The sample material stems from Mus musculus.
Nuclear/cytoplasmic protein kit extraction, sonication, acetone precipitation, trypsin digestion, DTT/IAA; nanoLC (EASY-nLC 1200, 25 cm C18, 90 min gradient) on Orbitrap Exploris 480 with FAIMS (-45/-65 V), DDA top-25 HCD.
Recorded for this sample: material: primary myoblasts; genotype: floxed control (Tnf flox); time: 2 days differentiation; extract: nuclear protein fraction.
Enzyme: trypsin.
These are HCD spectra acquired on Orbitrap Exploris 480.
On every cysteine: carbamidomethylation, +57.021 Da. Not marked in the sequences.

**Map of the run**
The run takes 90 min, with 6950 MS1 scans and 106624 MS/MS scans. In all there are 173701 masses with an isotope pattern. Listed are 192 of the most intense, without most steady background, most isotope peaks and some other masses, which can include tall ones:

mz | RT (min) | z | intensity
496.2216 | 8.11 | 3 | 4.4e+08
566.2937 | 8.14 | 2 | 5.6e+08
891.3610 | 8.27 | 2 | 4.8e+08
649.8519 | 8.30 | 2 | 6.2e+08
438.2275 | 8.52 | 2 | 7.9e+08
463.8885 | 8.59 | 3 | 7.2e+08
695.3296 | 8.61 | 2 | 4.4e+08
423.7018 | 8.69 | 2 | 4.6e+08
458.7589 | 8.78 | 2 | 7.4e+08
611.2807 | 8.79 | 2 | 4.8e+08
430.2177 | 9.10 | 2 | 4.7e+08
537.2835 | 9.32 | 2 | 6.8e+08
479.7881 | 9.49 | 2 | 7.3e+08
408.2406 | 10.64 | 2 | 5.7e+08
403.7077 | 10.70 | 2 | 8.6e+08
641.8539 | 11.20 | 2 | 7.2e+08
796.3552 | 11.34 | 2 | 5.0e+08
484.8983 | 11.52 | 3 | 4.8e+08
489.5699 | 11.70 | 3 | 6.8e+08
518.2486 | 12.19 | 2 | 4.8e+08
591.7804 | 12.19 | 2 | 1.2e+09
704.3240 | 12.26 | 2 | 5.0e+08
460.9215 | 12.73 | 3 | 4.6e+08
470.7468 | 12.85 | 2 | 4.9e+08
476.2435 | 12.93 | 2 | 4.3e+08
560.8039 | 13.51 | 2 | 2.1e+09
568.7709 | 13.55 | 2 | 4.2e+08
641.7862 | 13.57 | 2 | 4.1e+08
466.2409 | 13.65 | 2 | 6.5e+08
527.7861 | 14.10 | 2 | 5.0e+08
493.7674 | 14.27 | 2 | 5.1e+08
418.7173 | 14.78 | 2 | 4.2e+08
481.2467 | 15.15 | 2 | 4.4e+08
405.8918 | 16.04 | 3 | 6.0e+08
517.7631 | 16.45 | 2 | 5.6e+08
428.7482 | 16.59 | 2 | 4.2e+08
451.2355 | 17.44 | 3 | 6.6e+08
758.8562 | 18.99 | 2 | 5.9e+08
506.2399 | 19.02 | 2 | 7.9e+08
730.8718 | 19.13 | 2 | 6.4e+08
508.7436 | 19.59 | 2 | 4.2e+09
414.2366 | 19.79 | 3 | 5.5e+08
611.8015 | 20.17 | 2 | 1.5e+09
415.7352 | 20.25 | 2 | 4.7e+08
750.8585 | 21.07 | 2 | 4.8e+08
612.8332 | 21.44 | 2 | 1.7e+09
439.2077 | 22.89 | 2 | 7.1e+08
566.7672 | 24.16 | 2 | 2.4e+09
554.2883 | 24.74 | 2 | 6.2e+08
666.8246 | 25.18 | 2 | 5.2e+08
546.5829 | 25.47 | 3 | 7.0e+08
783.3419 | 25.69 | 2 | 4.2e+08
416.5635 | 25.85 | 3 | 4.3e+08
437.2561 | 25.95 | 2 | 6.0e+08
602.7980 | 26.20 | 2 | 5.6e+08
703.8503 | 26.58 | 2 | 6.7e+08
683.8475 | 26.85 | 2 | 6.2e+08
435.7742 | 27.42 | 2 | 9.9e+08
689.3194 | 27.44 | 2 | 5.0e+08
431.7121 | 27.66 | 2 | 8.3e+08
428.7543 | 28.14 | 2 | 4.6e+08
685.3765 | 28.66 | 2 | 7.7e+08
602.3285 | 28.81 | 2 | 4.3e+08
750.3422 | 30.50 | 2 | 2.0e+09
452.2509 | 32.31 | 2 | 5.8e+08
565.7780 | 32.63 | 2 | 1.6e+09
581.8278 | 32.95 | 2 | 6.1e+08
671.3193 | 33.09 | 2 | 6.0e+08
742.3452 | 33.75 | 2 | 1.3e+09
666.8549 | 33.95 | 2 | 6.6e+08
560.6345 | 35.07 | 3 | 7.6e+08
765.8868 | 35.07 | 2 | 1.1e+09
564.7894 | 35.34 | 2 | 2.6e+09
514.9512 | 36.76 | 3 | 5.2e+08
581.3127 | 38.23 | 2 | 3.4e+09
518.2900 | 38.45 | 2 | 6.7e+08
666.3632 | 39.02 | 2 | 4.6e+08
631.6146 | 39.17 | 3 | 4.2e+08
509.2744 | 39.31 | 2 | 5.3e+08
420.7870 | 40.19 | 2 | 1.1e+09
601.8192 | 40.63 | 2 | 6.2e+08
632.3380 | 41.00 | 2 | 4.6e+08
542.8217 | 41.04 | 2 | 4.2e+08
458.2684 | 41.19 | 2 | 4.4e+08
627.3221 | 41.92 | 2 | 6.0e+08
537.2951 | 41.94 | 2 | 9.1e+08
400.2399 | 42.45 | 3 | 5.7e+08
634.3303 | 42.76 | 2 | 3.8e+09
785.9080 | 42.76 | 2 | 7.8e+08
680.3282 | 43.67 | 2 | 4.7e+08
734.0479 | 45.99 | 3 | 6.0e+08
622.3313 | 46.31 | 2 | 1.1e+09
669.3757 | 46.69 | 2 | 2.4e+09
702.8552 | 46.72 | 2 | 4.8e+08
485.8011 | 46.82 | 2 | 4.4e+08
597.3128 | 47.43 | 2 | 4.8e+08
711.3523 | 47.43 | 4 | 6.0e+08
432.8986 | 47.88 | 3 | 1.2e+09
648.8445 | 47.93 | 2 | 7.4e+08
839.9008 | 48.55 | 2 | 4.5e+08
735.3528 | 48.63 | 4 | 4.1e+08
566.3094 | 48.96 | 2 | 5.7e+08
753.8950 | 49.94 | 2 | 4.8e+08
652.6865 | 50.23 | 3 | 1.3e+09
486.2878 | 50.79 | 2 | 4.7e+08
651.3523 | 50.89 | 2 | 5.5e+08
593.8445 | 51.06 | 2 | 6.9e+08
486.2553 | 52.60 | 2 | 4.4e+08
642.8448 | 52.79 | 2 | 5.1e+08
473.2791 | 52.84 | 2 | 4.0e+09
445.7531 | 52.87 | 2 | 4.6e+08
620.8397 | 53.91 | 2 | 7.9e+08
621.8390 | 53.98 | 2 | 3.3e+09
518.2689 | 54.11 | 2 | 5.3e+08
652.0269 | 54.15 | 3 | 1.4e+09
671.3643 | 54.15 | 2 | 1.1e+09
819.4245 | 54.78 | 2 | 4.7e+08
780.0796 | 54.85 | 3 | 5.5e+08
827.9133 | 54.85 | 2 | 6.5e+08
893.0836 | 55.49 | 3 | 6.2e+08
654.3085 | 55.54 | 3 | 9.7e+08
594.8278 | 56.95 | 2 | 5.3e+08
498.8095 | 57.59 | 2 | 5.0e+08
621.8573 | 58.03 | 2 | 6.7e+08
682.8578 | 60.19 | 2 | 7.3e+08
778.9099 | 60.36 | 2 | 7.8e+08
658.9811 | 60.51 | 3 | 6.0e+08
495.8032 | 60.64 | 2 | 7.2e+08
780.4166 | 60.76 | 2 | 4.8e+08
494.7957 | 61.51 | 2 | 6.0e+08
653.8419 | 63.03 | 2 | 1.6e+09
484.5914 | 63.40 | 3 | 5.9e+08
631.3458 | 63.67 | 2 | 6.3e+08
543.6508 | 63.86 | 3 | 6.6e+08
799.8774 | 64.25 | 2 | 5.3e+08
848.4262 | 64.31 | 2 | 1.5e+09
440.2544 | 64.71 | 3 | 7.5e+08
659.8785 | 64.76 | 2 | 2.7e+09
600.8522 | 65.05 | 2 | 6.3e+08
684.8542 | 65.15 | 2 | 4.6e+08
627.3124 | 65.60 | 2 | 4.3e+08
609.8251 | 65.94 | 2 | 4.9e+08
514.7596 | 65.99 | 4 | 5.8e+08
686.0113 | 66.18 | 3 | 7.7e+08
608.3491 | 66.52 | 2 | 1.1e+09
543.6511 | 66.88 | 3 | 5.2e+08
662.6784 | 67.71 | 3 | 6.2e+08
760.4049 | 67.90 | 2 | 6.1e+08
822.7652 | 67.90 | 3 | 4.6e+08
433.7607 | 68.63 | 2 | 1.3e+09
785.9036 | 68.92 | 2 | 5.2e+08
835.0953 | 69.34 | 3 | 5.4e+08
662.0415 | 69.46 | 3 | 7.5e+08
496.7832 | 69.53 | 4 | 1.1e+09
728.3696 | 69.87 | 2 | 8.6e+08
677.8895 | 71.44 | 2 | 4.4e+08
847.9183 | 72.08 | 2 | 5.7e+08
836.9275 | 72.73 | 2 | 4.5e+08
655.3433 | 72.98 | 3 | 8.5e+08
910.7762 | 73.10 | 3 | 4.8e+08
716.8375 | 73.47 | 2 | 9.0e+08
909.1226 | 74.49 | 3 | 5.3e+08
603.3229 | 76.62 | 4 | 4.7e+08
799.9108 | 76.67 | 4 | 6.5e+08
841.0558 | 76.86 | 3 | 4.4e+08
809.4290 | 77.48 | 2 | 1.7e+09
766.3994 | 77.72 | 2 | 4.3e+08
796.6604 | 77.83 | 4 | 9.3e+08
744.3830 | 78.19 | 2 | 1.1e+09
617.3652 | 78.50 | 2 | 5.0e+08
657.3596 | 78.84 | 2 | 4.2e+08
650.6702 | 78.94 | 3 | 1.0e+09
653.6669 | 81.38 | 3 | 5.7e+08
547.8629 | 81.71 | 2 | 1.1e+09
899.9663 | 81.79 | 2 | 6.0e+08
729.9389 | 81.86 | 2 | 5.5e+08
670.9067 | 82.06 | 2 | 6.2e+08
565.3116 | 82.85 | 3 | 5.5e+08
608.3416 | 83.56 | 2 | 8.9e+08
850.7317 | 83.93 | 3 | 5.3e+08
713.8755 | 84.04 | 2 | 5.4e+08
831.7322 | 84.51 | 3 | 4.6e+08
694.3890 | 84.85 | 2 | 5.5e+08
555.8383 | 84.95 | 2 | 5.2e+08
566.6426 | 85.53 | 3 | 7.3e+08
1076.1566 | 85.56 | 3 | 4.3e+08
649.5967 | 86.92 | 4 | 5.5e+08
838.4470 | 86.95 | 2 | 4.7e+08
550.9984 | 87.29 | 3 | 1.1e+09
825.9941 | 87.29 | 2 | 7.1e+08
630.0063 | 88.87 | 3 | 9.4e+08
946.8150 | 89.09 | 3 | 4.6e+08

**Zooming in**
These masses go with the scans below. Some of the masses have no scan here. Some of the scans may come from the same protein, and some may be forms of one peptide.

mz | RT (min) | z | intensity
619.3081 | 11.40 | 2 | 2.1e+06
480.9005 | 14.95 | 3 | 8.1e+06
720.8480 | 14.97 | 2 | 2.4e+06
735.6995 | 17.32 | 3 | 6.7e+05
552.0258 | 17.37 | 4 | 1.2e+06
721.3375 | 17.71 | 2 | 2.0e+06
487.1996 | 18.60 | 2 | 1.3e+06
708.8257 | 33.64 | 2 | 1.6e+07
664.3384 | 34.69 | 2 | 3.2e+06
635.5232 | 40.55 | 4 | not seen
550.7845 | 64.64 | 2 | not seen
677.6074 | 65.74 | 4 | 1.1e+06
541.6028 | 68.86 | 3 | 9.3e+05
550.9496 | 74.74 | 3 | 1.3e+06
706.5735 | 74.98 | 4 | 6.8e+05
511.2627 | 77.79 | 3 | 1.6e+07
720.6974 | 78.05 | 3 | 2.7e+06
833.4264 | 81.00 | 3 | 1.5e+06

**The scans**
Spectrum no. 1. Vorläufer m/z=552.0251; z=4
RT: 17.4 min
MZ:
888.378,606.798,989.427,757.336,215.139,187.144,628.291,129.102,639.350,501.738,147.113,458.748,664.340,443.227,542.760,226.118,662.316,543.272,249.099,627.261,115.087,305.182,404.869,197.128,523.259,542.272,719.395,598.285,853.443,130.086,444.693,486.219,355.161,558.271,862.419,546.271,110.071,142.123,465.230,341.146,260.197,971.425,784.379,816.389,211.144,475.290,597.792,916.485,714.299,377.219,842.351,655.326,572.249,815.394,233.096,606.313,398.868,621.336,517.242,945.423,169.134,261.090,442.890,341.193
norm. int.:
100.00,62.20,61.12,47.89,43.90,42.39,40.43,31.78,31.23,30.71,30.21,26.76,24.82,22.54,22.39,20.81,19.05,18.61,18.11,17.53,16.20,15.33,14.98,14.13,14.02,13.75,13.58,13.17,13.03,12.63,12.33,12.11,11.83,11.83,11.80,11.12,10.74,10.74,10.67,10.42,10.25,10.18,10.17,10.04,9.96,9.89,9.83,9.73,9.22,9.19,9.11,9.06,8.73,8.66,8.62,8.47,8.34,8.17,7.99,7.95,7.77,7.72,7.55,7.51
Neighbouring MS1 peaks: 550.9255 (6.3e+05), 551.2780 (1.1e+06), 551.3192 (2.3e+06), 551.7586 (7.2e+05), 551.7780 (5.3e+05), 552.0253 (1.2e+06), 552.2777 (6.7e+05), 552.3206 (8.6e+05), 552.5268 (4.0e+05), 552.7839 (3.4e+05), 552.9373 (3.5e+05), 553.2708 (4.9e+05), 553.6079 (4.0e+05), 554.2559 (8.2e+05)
First choice: LPGVGSQPQEPGLENSHHGHK (confidence 90%)
Protein: RAB6-interacting golgin (Gorab, Q8BRM2)
Fragment assignments:
| m/z | ion |
|---|---|
| 110.071 | imm(H) |
| 129.102 | y1-H2O |
| 130.086 | y1-NH3 |
| 147.113 | y1 |
| 211.144 | b2 |
| 341.193 | y3 |
| 355.161 | internal PQE |
| 404.869 | y11³⁺ |
| 558.271 | y10²⁺ |
| 597.792 | y11-H2O²⁺ |
| 598.285 | y5-NH3 |
| 606.798 | y11²⁺ |
| 621.336 | b7-H2O |
| 639.350 | b7 |
| 662.316 | y12-H2O²⁺ |
| 816.389 | y7 |
| 945.423 | y8 |

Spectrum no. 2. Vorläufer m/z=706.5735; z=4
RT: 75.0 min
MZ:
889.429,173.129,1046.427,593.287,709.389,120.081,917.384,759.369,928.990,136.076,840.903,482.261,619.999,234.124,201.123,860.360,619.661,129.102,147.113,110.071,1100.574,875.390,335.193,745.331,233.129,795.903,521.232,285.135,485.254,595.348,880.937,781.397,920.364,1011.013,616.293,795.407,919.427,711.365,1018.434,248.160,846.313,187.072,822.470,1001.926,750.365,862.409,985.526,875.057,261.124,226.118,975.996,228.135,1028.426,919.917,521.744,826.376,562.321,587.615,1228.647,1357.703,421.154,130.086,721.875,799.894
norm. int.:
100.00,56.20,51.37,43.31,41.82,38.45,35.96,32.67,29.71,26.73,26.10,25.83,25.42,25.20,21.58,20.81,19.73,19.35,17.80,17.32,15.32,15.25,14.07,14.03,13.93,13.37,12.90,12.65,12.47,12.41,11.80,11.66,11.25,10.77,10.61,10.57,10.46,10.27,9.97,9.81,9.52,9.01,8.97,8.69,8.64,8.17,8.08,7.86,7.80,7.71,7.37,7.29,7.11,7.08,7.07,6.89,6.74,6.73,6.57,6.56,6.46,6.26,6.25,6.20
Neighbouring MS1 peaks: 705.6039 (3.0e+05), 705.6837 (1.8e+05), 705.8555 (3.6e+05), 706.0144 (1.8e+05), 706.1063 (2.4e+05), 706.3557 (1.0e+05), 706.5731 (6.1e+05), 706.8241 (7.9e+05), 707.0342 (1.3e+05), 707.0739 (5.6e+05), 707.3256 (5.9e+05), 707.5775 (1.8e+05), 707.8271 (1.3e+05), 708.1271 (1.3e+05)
First choice: SLFHMEDGEPYCEKDYINLFSTK (confidence 99%)
Protein: LIM domain-binding protein 3 (Ldb3, Q9JKS4)
Fragment assignments:
| m/z | ion |
|---|---|
| 110.071 | imm(H) |
| 120.081 | imm(F) |
| 129.102 | y1-H2O |
| 130.086 | y1-NH3 |
| 136.076 | imm(Y) |
| 147.113 | y1 |
| 173.129 | a2 |
| 187.072 | internal GE |
| 201.123 | b2 |
| 228.135 | internal IN |
| 233.129 | internal PY-CO |
| 234.124 | b4-H2O²⁺ |
| 248.160 | y2 |
| 261.124 | internal PY |
| 285.135 | internal FH |
| 335.193 | y3 |
| 421.154 | internal PYC |
| 482.261 | y4 |
| 485.254 | b4 |
| 593.287 | y14³⁺ |
| 595.348 | y5 |
| 616.293 | b5 |
| 709.389 | y6 |
| 745.331 | b6 |
| 750.365 | y12-H2O²⁺ |
| 759.369 | y12²⁺ |
| 822.470 | y7 |
| 840.903 | y13²⁺ |
| 860.360 | b7 |
| 875.057 | y21³⁺ |
| 875.390 | y21³⁺ iso1 |
| 889.429 | y14²⁺ |
| 917.384 | b8 |
| 985.526 | y8 |
| 1018.434 | a9 |
| 1028.426 | b9-H2O |
| 1046.427 | b9 |
| 1100.574 | y9 |
| 1228.647 | y10 |
| 1357.703 | y11 |

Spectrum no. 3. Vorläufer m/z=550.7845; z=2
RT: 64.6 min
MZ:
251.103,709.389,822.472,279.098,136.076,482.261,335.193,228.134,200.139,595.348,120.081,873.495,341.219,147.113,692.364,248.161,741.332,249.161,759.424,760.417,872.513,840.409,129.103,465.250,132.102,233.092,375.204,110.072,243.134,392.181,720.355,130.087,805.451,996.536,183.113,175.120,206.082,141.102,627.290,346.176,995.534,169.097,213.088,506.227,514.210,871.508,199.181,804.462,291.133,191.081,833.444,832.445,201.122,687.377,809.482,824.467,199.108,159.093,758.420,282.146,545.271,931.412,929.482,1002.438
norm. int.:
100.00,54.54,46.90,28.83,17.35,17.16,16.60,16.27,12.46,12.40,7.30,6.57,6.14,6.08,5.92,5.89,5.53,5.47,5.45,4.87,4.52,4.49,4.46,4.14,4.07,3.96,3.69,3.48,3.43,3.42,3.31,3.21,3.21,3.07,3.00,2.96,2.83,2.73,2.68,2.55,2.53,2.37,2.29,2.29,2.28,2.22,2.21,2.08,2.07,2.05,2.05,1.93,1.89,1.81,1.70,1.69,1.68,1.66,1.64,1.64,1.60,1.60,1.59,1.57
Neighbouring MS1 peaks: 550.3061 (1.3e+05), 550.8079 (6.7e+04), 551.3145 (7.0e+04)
Against scan 2, this peptide measures about 1722.71 Da lighter. The peaks in common include scan 2's y1, y2, y3, y4, y5, y6 and y7.
First choice: DYINLFSTK (confidence 99%)
Protein: LIM domain-binding protein 3 (Ldb3, Q9JKS4)
Fragment assignments:
| m/z | ion |
|---|---|
| 120.081 | imm(F) |
| 129.103 | y1-H2O |
| 130.087 | y1-NH3 |
| 136.076 | imm(Y) |
| 147.113 | y1 |
| 200.139 | internal IN-CO |
| 228.134 | internal IN |
| 248.161 | y2 |
| 251.103 | a2 |
| 279.098 | b2 |
| 335.193 | y3 |
| 341.219 | internal INL |
| 375.204 | internal NLF |
| 392.181 | b3 |
| 482.261 | y4 |
| 506.227 | b4 |
| 595.348 | y5 |
| 692.364 | y6-NH3 |
| 709.389 | y6 |
| 804.462 | y7-H2O |
| 805.451 | y7-NH3 |
| 822.472 | y7 |

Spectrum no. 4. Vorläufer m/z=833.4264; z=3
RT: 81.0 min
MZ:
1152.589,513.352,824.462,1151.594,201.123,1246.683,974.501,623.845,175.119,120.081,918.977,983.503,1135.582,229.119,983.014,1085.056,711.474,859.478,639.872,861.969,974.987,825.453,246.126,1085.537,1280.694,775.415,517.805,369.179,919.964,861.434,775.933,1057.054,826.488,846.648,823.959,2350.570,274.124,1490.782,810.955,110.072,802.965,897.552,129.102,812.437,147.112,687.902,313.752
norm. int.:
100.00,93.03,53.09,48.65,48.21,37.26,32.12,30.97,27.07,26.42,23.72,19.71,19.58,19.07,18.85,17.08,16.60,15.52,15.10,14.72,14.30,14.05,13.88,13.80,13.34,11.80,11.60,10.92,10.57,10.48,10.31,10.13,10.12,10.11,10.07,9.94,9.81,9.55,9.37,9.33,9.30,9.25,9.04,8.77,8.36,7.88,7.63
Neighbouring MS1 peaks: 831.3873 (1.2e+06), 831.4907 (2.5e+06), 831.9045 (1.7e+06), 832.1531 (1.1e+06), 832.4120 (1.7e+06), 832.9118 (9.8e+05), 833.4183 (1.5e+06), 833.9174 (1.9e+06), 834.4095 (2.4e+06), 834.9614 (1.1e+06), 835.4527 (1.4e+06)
First choice: DITGFQDSFQIPDHAN[Deamidated]GPLVVVK (confidence 90%)
Protein: Proliferation marker protein Ki-67 (Mki67, E9PVX6)
Fragment assignments:
| m/z | ion |
|---|---|
| 110.072 | imm(H) |
| 120.081 | imm(F) |
| 129.102 | y1-H2O |
| 147.112 | y1 |
| 201.123 | a2 |
| 229.119 | b2 |
| 369.179 | b4-H2O |
| 517.805 | y10²⁺ |
| 623.845 | y12²⁺ |
| 711.474 | y7 |
| 897.552 | y9 |
| 918.977 | y17²⁺ |
| 974.501 | y18-NH3²⁺ |
| 983.014 | y18²⁺ |
| 1085.056 | y20²⁺ |
| 1135.582 | y21²⁺ |
| 1246.683 | y12 |

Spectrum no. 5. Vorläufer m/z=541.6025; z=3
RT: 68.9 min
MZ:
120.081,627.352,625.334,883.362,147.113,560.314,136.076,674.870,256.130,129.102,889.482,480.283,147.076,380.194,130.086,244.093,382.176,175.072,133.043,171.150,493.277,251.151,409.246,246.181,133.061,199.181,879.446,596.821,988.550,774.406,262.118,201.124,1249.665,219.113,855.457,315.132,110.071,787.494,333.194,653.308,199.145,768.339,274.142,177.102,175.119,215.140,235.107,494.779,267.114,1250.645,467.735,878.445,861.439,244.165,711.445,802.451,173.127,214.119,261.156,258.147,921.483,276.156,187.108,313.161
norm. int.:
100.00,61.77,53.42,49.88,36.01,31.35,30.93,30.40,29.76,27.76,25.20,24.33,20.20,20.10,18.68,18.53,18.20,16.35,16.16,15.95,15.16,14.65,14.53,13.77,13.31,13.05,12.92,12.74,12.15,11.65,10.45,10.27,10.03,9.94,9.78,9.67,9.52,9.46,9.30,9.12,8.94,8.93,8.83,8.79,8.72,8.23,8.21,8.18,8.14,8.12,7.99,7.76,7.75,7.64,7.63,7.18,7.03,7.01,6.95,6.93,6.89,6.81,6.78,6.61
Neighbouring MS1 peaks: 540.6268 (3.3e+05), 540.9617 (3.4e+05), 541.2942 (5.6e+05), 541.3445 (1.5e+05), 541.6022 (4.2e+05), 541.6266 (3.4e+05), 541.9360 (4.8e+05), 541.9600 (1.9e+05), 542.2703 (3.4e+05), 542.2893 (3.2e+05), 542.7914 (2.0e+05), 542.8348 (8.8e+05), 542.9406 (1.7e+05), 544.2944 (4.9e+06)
First choice: LHEICDDIFAYVK (confidence 99%)
Protein: Bromodomain adjacent to zinc finger domain protein 1A (Baz1a, G3UWZ0)
Fragment assignments:
| m/z | ion |
|---|---|
| 110.071 | imm(H) |
| 120.081 | imm(F) |
| 129.102 | y1-H2O |
| 130.086 | y1-NH3 |
| 133.043 | imm(C(cam)) |
| 136.076 | imm(Y) |
| 147.113 | y1 |
| 219.113 | internal FA |
| 235.107 | internal AY |
| 246.181 | y2 |
| 251.151 | b2 |
| 380.194 | b3 |
| 382.176 | internal FAY |
| 409.246 | y3 |
| 480.283 | y4 |
| 493.277 | b4 |
| 627.352 | y5 |
| 653.308 | b5 |
| 768.339 | b6 |
| 855.457 | y7 |
| 883.362 | b7 |
Another precursor seems to contribute: SSVVGGFVSHYLLEK/3 at m/z 541.29, with b2 175.072, b3 274.142, y2 276.156, y6 802.451, y7 889.482, y8 988.550, y11 1249.665

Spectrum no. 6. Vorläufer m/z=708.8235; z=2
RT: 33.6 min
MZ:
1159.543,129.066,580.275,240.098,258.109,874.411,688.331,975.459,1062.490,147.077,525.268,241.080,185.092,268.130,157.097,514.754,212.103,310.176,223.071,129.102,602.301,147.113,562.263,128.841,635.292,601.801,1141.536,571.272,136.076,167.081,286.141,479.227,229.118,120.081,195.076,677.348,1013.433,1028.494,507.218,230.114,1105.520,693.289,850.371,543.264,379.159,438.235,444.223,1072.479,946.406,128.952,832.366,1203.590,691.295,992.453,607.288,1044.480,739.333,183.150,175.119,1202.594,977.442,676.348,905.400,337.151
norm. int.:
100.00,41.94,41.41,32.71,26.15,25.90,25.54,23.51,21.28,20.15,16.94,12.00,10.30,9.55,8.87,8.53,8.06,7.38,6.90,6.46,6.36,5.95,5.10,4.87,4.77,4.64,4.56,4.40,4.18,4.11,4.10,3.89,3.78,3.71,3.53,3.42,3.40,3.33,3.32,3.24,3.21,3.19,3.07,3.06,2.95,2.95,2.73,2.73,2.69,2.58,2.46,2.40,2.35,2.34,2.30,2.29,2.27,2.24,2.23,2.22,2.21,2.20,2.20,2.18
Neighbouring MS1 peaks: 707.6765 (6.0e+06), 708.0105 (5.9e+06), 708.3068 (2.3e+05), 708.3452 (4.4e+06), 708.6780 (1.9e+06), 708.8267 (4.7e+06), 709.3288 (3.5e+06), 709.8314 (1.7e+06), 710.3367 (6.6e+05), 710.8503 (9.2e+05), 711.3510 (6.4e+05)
First choice: EQPSTWYSQYK (confidence 99%)
Protein: Isoform 2 of Collagen alpha-1(V) chain (Col5a1, O88207-2)
Fragment assignments:
| m/z | ion |
|---|---|
| 129.102 | y1-H2O |
| 136.076 | imm(Y) |
| 147.113 | y1 |
| 157.097 | internal PS-CO |
| 167.081 | internal PS-H2O |
| 185.092 | internal PS |
| 230.114 | a2 |
| 240.098 | b2-H2O |
| 241.080 | b2-NH3 |
| 258.109 | b2 |
| 268.130 | internal PST-H2O |
| 286.141 | internal PST |
| 310.176 | y2 |
| 337.151 | b3-H2O |
| 379.159 | internal YSQ |
| 438.235 | y3 |
| 479.227 | y7-H2O²⁺ |
| 525.268 | y4 |
| 571.272 | y9-H2O²⁺ |
| 580.275 | y9²⁺ |
| 688.331 | y5 |
| 874.411 | y6 |
| 975.459 | y7 |
| 1044.480 | y8-H2O |
| 1062.490 | y8 |
| 1141.536 | y9-H2O |
| 1159.543 | y9 |

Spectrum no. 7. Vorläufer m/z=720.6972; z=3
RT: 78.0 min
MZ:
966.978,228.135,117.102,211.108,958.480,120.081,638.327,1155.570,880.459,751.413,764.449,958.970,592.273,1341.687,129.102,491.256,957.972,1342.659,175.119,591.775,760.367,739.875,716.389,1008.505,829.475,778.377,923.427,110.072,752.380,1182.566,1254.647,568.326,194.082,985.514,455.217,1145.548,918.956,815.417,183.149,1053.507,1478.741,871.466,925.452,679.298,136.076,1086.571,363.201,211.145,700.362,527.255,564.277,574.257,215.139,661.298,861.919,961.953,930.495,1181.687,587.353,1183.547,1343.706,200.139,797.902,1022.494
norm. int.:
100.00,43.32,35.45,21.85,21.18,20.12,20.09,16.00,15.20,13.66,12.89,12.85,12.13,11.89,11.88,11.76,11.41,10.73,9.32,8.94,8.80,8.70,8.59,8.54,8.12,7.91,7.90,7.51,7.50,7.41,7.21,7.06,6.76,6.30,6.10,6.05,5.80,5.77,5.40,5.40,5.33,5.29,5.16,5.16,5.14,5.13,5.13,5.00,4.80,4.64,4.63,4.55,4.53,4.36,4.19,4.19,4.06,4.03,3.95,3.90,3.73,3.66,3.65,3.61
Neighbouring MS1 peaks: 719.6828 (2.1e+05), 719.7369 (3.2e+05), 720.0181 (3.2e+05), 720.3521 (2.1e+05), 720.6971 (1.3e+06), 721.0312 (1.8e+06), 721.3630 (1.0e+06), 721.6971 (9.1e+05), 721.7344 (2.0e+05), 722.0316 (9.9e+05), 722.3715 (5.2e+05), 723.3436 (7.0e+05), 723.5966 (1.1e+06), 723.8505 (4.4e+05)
First choice: VQPLEDHSVFQELFQTSR (confidence 99%)
Protein: Proliferation marker protein Ki-67 (Mki67, E9PVX6)
Fragment assignments:
| m/z | ion |
|---|---|
| 110.072 | imm(H) |
| 120.081 | imm(F) |
| 175.119 | y1 |
| 183.149 | internal PL-CO |
| 200.139 | a2 |
| 211.108 | b2-NH3 |
| 211.145 | internal PL |
| 228.135 | b2 |
| 363.201 | y3 |
| 455.217 | internal PLED |
| 491.256 | y4 |
| 592.273 | internal PLEDH |
| 638.327 | y5 |
| 739.875 | y12²⁺ |
| 751.413 | y6 |
| 861.919 | y14²⁺ |
| 880.459 | y7 |
| 957.972 | y16-H2O²⁺ |
| 958.480 | y16-NH3²⁺ |
| 966.978 | y16²⁺ |
| 1008.505 | y8 |
| 1022.494 | y17-NH3²⁺ |
| 1155.570 | y9 |
| 1254.647 | y10 |
| 1341.687 | y11 |
| 1478.741 | y12 |
Another precursor seems to contribute: FIAHVPVPSQQEIEEALVR/3 at m/z 721.39, with b5 568.326, y5 587.353, b7 764.449, y7 829.475

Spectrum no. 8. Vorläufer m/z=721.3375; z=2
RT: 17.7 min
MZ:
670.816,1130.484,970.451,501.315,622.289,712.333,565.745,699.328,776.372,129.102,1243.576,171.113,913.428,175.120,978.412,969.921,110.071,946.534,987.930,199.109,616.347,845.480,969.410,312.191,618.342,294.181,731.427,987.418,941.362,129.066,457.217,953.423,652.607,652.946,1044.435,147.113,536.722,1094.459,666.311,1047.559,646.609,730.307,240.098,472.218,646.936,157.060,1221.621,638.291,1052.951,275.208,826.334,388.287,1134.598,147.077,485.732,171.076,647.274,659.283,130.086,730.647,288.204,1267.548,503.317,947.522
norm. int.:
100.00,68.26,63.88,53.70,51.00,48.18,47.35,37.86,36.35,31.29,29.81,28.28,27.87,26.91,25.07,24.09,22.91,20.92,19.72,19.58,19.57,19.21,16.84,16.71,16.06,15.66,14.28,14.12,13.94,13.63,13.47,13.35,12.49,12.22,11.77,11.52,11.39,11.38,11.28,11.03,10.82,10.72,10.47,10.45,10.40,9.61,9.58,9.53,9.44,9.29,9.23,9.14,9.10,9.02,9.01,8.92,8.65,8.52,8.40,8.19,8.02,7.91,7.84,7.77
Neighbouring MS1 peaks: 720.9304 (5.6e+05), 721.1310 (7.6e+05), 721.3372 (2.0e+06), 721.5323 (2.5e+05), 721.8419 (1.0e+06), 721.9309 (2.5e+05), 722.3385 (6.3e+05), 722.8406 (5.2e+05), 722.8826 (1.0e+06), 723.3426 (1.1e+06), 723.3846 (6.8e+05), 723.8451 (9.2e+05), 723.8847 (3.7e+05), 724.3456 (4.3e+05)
First choice: TPLCGHCN[Deamidated]NVIR (confidence 99%)
Protein: LIM domain-binding protein 3 (Ldb3, Q9JKS4)
Fragment assignments:
| m/z | ion |
|---|---|
| 110.071 | imm(H) |
| 171.113 | a2 |
| 175.120 | y1 |
| 199.109 | b2 |
| 288.204 | y2 |
| 294.181 | b3-H2O |
| 312.191 | b3 |
| 457.217 | y7²⁺ |
| 472.218 | b4 |
| 485.732 | y8²⁺ |
| 501.315 | y4 |
| 565.745 | y9²⁺ |
| 616.347 | y5 |
| 622.289 | y10²⁺ |
| 666.311 | b6 |
| 670.816 | y11²⁺ |
| 712.333 | prec-H2O²⁺ |
| 776.372 | y6 |
| 826.334 | b7 |
| 913.428 | y7 |
| 941.362 | b8 |
| 953.423 | y8-NH3 |
| 970.451 | y8 |
| 1130.484 | y9 |
| 1243.576 | y10 |
| 1267.548 | b11 |

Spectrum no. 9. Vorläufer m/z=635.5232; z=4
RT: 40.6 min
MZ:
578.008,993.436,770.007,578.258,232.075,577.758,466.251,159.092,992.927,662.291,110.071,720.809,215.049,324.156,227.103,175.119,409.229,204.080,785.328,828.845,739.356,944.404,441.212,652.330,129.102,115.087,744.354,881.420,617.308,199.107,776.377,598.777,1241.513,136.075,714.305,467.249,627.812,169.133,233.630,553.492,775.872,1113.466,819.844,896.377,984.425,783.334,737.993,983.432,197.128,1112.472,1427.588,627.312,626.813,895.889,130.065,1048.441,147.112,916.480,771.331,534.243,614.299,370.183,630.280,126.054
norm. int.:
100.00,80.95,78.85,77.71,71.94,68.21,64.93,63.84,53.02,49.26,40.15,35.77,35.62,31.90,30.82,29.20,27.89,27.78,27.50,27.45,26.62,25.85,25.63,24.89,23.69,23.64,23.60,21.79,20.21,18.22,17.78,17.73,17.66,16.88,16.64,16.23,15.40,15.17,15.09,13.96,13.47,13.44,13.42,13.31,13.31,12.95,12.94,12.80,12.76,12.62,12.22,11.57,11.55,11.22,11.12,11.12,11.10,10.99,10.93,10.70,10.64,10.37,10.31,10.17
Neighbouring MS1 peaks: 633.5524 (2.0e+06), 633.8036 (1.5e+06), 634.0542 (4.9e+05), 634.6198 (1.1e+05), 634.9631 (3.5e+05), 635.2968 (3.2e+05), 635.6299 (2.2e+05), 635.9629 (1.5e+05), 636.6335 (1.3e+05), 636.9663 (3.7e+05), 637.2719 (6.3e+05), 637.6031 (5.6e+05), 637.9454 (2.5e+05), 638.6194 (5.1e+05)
First choice: ACPPEPPPEHWEEDESWGPHR (confidence 99%)
Protein: Beta-1,4-galactosyltransferase 7 (B4galt7, Q8R087)
Fragment assignments:
| m/z | ion |
|---|---|
| 110.071 | imm(H) |
| 159.092 | imm(W) |
| 175.119 | y1 |
| 199.107 | internal PE-CO |
| 204.080 | a2 |
| 227.103 | internal PE |
| 232.075 | b2 |
| 233.630 | y4²⁺ |
| 324.156 | internal PPE |
| 370.183 | y6²⁺ |
| 409.229 | y3 |
| 466.251 | y4 |
| 553.492 | y18⁴⁺ |
| 577.758 | y19⁴⁺ |
| 578.008 | y19⁴⁺ iso1 |
| 578.258 | y19⁴⁺ iso2 |
| 652.330 | y5 |
| 662.291 | y16³⁺ |
| 714.305 | b12²⁺ |
| 739.356 | y6 |
| 770.007 | y19³⁺ |
| 895.889 | y14²⁺ |
| 944.404 | y15²⁺ |
| 983.432 | y8 |
| 984.425 | y16-NH3²⁺ |
| 992.927 | y16²⁺ |
| 993.436 | y16²⁺ iso1 |
| 1048.441 | y17-H2O²⁺ |
| 1112.472 | b10 |
| 1113.466 | b10 iso1 |
| 1241.513 | y10 |
| 1427.588 | b12 |

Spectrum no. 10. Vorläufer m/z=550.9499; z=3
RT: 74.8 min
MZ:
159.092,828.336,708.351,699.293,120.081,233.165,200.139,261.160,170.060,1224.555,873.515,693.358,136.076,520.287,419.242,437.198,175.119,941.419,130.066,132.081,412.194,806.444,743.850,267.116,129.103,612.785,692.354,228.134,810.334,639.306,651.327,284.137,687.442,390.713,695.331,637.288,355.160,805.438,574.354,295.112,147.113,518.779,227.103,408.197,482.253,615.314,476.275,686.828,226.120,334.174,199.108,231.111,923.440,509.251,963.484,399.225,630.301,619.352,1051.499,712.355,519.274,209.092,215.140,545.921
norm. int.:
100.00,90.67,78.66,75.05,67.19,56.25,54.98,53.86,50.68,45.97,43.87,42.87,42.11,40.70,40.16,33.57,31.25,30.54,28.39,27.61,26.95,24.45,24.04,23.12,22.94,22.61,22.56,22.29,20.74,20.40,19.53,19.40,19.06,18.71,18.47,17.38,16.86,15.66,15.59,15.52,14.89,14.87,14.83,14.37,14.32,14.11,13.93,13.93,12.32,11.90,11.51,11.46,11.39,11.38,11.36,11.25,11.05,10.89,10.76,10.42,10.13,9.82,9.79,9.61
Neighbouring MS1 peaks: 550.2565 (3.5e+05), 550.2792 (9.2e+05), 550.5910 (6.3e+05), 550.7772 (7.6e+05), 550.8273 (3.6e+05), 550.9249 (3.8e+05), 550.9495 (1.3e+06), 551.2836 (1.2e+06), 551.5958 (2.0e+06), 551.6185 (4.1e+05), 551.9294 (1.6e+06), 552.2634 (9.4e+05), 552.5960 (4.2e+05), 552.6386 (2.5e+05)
First choice: FILPEGASQGMTPFR (confidence 99%)
Protein: Microtubule-actin cross-linking factor 1, isoforms 1/2/3/4 (Macf1, Q9QXZ0)
Fragment assignments:
| m/z | ion |
|---|---|
| 120.081 | imm(F) |
| 175.119 | y1 |
| 233.165 | a2 |
| 261.160 | b2 |
| 355.160 | internal PEGA |
| 419.242 | y3 |
| 520.287 | y4 |
| 630.301 | y12-H2O²⁺ |
| 639.306 | y12²⁺ |
| 651.327 | y5 |
| 708.351 | y6 |
| 923.440 | y8 |
| 1051.499 | y10 |
Another precursor seems to contribute: WNKPWIEFDMMR/3 at m/z 551.60, with y3 437.198, y5 699.293, b5 712.355, y6 828.336, y7 941.419, y9 1224.555

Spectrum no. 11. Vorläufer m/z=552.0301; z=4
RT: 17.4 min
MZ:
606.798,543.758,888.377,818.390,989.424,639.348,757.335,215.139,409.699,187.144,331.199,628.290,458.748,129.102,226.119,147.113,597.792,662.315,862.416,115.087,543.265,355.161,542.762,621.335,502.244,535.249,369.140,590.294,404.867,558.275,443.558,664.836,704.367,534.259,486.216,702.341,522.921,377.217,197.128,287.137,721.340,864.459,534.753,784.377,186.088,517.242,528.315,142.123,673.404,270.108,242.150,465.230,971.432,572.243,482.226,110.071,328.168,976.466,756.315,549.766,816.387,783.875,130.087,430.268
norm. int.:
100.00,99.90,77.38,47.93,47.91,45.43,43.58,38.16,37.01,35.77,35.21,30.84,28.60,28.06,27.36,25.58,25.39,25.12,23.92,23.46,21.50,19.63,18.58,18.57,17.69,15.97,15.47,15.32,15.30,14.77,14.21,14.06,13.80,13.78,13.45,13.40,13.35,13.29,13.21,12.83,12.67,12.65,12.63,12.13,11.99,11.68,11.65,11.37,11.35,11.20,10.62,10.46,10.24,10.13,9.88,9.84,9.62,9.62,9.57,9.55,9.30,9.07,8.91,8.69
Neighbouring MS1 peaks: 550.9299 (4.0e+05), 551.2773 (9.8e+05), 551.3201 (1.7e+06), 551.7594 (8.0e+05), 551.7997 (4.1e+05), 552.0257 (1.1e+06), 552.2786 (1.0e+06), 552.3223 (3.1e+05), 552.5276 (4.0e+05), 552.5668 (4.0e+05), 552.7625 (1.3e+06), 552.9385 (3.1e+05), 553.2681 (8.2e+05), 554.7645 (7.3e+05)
The same precursor as scan 1 and at about the same time. The peaks in common include that scan's b7, y1, y7, y10²⁺, y11²⁺ and y11³⁺.
First choice: LPGVGSQPQEPGLENSHHGHK (confidence 90%)
Protein: RAB6-interacting golgin (Gorab, Q8BRM2)
Fragment assignments:
| m/z | ion |
|---|---|
| 110.071 | imm(H) |
| 129.102 | y1-H2O |
| 130.087 | y1-NH3 |
| 147.113 | y1 |
| 355.161 | internal PQE |
| 404.867 | y11³⁺ |
| 522.921 | y14³⁺ |
| 558.275 | y10²⁺ |
| 597.792 | y11-H2O²⁺ |
| 606.798 | y11²⁺ |
| 621.335 | b7-H2O |
| 639.348 | b7 |
| 662.315 | y12-H2O²⁺ |
| 702.341 | y6 |
| 783.875 | y14²⁺ |
| 784.377 | y14²⁺ iso1 |
| 816.387 | y7 |
| 864.459 | b9 |
| 976.466 | b10-NH3 |
Another precursor seems to contribute: QGTPMCVPSK/2 at m/z 552.76, with b2 186.088, b3 287.137, y3 331.199, y4 430.268, y5 590.294, y6 721.340, y7 818.390

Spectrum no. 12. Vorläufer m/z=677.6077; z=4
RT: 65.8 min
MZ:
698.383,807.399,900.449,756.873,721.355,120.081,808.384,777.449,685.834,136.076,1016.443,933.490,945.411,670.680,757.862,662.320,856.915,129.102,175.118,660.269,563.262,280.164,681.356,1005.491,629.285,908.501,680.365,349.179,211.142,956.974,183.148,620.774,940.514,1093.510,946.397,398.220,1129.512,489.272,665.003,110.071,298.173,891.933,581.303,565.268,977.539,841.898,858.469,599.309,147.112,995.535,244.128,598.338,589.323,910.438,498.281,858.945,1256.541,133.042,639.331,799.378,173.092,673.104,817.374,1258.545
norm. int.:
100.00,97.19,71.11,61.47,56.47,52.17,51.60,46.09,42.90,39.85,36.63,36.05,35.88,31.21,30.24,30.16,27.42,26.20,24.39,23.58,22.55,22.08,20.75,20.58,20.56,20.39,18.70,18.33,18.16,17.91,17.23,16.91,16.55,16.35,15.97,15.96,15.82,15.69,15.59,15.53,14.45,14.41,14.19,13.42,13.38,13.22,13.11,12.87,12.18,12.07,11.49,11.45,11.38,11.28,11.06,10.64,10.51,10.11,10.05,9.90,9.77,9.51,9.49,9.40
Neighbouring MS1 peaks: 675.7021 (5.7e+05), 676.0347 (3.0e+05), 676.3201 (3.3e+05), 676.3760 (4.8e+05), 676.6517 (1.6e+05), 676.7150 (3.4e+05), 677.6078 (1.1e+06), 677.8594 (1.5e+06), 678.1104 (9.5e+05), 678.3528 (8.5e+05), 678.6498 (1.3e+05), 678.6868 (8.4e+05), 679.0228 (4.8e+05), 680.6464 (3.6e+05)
First choice: KQPSGTVPLSVTAALQLAHSQEDSSR (confidence 99%)
Protein: Polyhomeotic-like protein 2 (Phc2, Q9QWH1)
Fragment assignments:
| m/z | ion |
|---|---|
| 110.071 | imm(H) |
| 120.081 | b2-H2O²⁺ |
| 173.092 | internal TA |
| 175.118 | y1 |
| 183.148 | internal PL-CO |
| 211.142 | internal PL |
| 244.128 | internal TAA |
| 280.164 | internal TVP-H2O |
| 298.173 | internal TVP |
| 349.179 | y3 |
| 398.220 | b8²⁺ |
| 489.272 | b10-H2O²⁺ |
| 498.281 | b10²⁺ |
| 565.268 | y10²⁺ |
| 581.303 | b6-H2O |
| 589.323 | b12-H2O²⁺ |
| 598.338 | b12²⁺ |
| 599.309 | b6 |
| 620.774 | y11-NH3²⁺ |
| 629.285 | y11²⁺ |
| 670.680 | y19³⁺ |
| 673.104 | prec-H2O⁴⁺ |
| 680.365 | b7-H2O |
| 681.356 | b7-NH3 |
| 685.834 | y12²⁺ |
| 698.383 | b7 |
| 721.355 | y13²⁺ |
| 756.873 | y14²⁺ |
| 807.399 | y15²⁺ |
| 856.915 | y16²⁺ |
| 891.933 | y17-NH3²⁺ |
| 900.449 | y17²⁺ |
| 945.411 | y8 |
| 956.974 | y18²⁺ |
| 977.539 | b10-H2O |
| 995.535 | b10 |
| 1016.443 | y9 |
| 1129.512 | y10 |

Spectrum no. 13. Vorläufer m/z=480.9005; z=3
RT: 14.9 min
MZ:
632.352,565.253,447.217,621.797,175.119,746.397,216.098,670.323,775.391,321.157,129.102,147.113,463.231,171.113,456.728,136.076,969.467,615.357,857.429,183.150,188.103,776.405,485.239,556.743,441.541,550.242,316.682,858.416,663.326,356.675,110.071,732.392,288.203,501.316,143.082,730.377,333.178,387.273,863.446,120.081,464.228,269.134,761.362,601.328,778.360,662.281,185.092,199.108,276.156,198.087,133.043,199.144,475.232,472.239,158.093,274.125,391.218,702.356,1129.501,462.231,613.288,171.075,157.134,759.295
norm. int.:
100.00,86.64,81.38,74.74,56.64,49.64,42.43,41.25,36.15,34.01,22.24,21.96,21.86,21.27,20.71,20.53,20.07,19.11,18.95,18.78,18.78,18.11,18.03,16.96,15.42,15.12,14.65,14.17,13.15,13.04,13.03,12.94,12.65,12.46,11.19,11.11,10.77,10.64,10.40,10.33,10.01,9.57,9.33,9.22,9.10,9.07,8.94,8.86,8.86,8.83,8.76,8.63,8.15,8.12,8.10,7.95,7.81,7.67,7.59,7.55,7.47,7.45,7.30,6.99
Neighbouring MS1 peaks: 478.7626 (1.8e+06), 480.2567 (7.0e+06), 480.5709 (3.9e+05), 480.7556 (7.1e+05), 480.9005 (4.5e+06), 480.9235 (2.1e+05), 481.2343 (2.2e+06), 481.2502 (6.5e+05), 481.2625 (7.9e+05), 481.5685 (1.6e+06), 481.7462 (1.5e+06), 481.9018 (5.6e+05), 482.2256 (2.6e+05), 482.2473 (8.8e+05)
Relative to scan 8, this peptide measures about 0.98 Da lighter. Shared peaks include that scan's b2, y1, y2 and y4. Moved by the same mass, divided by the ion's charge: scan 8's y5 to 615.357, y6 to 775.391, y7²⁺ to 456.728, y8 to 969.467, y8²⁺ to 485.239.
First choice: TPLCGHCNNVIR (confidence 99%)
Protein: LIM domain-binding protein 3 (Ldb3, Q9JKS4)
Fragment assignments:
| m/z | ion |
|---|---|
| 110.071 | imm(H) |
| 133.043 | imm(C(cam)) |
| 158.093 | y1-NH3 |
| 171.113 | a2 |
| 175.119 | y1 |
| 199.108 | b2 |
| 288.203 | y2 |
| 387.273 | y3 |
| 447.217 | y11³⁺ |
| 456.728 | y7²⁺ |
| 485.239 | y8²⁺ |
| 501.316 | y4 |
| 556.743 | y9-NH3²⁺ |
| 565.253 | y9²⁺ |
| 613.288 | y10-NH3²⁺ |
| 615.357 | y5 |
| 621.797 | y10²⁺ |
| 670.323 | y11²⁺ |
| 775.391 | y6 |
| 969.467 | y8 |
| 1129.501 | y9 |

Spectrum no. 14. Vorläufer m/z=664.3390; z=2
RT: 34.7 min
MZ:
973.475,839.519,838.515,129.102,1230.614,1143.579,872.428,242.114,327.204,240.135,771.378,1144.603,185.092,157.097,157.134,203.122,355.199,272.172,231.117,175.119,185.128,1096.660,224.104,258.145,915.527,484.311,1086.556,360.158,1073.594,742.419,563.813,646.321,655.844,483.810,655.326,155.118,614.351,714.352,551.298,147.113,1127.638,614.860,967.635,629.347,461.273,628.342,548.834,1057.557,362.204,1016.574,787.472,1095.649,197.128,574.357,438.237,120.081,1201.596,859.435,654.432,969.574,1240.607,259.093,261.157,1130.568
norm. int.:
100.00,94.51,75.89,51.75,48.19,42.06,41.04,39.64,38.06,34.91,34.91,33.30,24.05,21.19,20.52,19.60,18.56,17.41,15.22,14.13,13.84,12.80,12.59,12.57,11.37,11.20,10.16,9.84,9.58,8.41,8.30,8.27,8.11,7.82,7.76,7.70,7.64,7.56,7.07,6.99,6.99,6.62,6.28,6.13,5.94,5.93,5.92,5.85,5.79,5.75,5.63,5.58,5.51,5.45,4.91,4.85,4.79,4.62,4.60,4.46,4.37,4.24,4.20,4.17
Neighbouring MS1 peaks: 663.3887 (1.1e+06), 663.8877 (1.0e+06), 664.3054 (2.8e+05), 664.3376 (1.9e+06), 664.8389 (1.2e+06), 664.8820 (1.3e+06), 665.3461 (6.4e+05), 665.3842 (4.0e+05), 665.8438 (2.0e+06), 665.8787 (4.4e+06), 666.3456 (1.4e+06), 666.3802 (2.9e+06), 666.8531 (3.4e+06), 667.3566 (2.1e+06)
First choice: PSGITTGYQTFR (confidence 99%)
Protein: Beta-1,4-galactosyltransferase 7 (B4galt7, Q8R087)
Fragment assignments:
| m/z | ion |
|---|---|
| 120.081 | imm(F) |
| 157.097 | a2 |
| 175.119 | y1 |
| 185.092 | b2 |
| 224.104 | b3-H2O |
| 240.135 | internal SGI-H2O |
| 242.114 | b3 |
| 258.145 | internal SGI |
| 327.204 | a4 |
| 355.199 | b4 |
| 438.237 | b5-H2O |
| 551.298 | y4 |
| 655.326 | prec-H2O²⁺ |
| 714.352 | y5 |
| 771.378 | y6 |
| 872.428 | y7 |
| 973.475 | y8 |
| 1086.556 | y9 |
| 1143.579 | y10 |
| 1230.614 | y11 |

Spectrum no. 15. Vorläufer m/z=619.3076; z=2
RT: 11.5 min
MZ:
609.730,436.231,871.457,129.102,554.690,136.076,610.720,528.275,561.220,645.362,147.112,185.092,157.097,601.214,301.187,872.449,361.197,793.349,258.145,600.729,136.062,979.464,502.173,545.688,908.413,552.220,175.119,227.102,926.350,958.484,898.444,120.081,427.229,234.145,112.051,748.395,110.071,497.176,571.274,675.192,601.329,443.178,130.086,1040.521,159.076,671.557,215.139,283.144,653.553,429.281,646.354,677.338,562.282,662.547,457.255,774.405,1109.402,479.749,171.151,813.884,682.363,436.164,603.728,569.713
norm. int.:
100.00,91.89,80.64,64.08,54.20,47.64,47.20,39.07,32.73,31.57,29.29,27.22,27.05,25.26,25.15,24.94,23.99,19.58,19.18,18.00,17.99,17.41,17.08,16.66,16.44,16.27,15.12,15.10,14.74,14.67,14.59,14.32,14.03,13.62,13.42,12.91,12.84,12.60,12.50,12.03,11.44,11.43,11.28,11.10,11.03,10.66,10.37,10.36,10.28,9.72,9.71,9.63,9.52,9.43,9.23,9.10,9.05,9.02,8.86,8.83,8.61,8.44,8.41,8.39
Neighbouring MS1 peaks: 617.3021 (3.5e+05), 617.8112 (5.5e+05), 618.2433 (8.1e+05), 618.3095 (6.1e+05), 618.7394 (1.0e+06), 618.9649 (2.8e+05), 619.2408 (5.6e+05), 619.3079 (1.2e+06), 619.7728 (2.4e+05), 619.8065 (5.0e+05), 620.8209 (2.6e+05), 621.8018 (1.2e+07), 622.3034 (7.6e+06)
First choice: [Gln->pyro-Glu]-QAPSPETDKPGK (confidence 99%)
Protein: RAB6-interacting golgin (Gorab, Q8BRM2)
Fragment assignments:
| m/z | ion |
|---|---|
| 129.102 | y1-H2O |
| 130.086 | y1-NH3 |
| 147.112 | y1 |
| 301.187 | y3 |
| 427.229 | y8-H2O²⁺ |
| 429.281 | y4 |
| 436.231 | y8²⁺ |
| 443.178 | internal PETD |
| 479.749 | y9²⁺ |
| 528.275 | y10²⁺ |
| 571.274 | internal PETDK |
| 645.362 | y6 |
| 774.405 | y7 |
| 871.457 | y8 |
| 958.484 | y9 |

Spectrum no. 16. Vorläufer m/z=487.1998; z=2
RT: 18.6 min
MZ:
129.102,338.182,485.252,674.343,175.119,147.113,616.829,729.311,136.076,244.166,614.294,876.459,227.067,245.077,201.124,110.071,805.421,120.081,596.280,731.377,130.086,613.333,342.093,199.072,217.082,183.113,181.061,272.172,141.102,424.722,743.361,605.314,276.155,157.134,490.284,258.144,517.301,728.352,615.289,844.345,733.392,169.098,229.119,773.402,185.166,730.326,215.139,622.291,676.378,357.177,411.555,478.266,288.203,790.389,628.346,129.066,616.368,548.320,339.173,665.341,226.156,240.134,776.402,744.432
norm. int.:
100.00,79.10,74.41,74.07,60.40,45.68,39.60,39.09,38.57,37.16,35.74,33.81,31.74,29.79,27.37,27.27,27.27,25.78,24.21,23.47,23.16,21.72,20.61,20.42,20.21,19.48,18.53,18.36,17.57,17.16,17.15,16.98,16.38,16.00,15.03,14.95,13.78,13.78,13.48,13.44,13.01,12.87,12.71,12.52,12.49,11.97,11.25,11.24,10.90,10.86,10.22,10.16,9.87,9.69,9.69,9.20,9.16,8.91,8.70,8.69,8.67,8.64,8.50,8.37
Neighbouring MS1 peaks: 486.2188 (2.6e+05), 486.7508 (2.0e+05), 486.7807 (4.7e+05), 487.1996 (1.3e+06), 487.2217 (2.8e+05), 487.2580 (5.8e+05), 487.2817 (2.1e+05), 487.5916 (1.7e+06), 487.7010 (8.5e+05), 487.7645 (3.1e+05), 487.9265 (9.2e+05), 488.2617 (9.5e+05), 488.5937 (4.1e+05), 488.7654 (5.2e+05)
First choice: EDDEFYR (confidence 99%)
Protein: Beta-1,4-galactosyltransferase 7 (B4galt7, Q8R087)
Fragment assignments:
| m/z | ion |
|---|---|
| 120.081 | imm(F) |
| 136.076 | imm(Y) |
| 175.119 | y1 |
| 217.082 | a2 |
| 227.067 | b2-H2O |
| 245.077 | b2 |
| 338.182 | y2 |
| 342.093 | b3-H2O |
| 485.252 | y3 |
| 596.280 | y4-H2O |
| 614.294 | y4 |
| 844.345 | y6 |

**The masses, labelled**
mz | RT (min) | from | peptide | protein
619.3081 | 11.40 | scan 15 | [Gln->pyro-Glu]-QAPSPETDKPGK | Gorab
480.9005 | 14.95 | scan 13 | TPLCGHCNNVIR | Ldb3
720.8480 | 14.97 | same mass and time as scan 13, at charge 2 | TPLCGHCNNVIR | Ldb3
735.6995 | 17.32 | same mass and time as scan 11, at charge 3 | LPGVGSQPQEPGLENSHHGHK | Gorab
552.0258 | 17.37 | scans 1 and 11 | LPGVGSQPQEPGLENSHHGHK | Gorab
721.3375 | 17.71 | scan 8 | TPLCGHCN[Deamidated]NVIR | Ldb3
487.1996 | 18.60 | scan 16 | EDDEFYR | B4galt7
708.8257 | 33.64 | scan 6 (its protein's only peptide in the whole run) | EQPSTWYSQYK | Col5a1 (rests on one peptide)
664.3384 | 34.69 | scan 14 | PSGITTGYQTFR | B4galt7
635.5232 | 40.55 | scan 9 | ACPPEPPPEHWEEDESWGPHR | B4galt7
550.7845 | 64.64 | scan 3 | DYINLFSTK | Ldb3
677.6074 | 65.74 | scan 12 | KQPSGTVPLSVTAALQLAHSQEDSSR | Phc2
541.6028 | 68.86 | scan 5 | LHEICDDIFAYVK | Baz1a
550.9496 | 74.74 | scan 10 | FILPEGASQGMTPFR | Macf1
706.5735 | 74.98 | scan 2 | SLFHMEDGEPYCEKDYINLFSTK | Ldb3
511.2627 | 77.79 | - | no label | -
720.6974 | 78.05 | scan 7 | VQPLEDHSVFQELFQTSR | Mki67
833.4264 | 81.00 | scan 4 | DITGFQDSFQIPDHAN[Deamidated]GPLVVVK | Mki67

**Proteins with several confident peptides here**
- Scans 1, 11 and 15: 2 peptides of RAB6-interacting golgin (Gorab, Q8BRM2). These scans cover residues 100-120 and 332-343 of its 368 residues.
- Scans 2, 3, 8 and 13: 3 peptides of LIM domain-binding protein 3 (Ldb3, Q9JKS4). These scans cover residues 544-555 and 642-664 of its 723 residues.
- Scans 4 and 7: 2 peptides of Proliferation marker protein Ki-67 (Mki67, E9PVX6). These scans cover residues 1439-1461 and 1669-1686 of its 3177 residues.
- Scans 9, 14 and 16: 3 peptides of Beta-1,4-galactosyltransferase 7 (B4galt7, Q8R087). These scans cover residues 74-94, 227-233 and 245-256 of its 327 residues.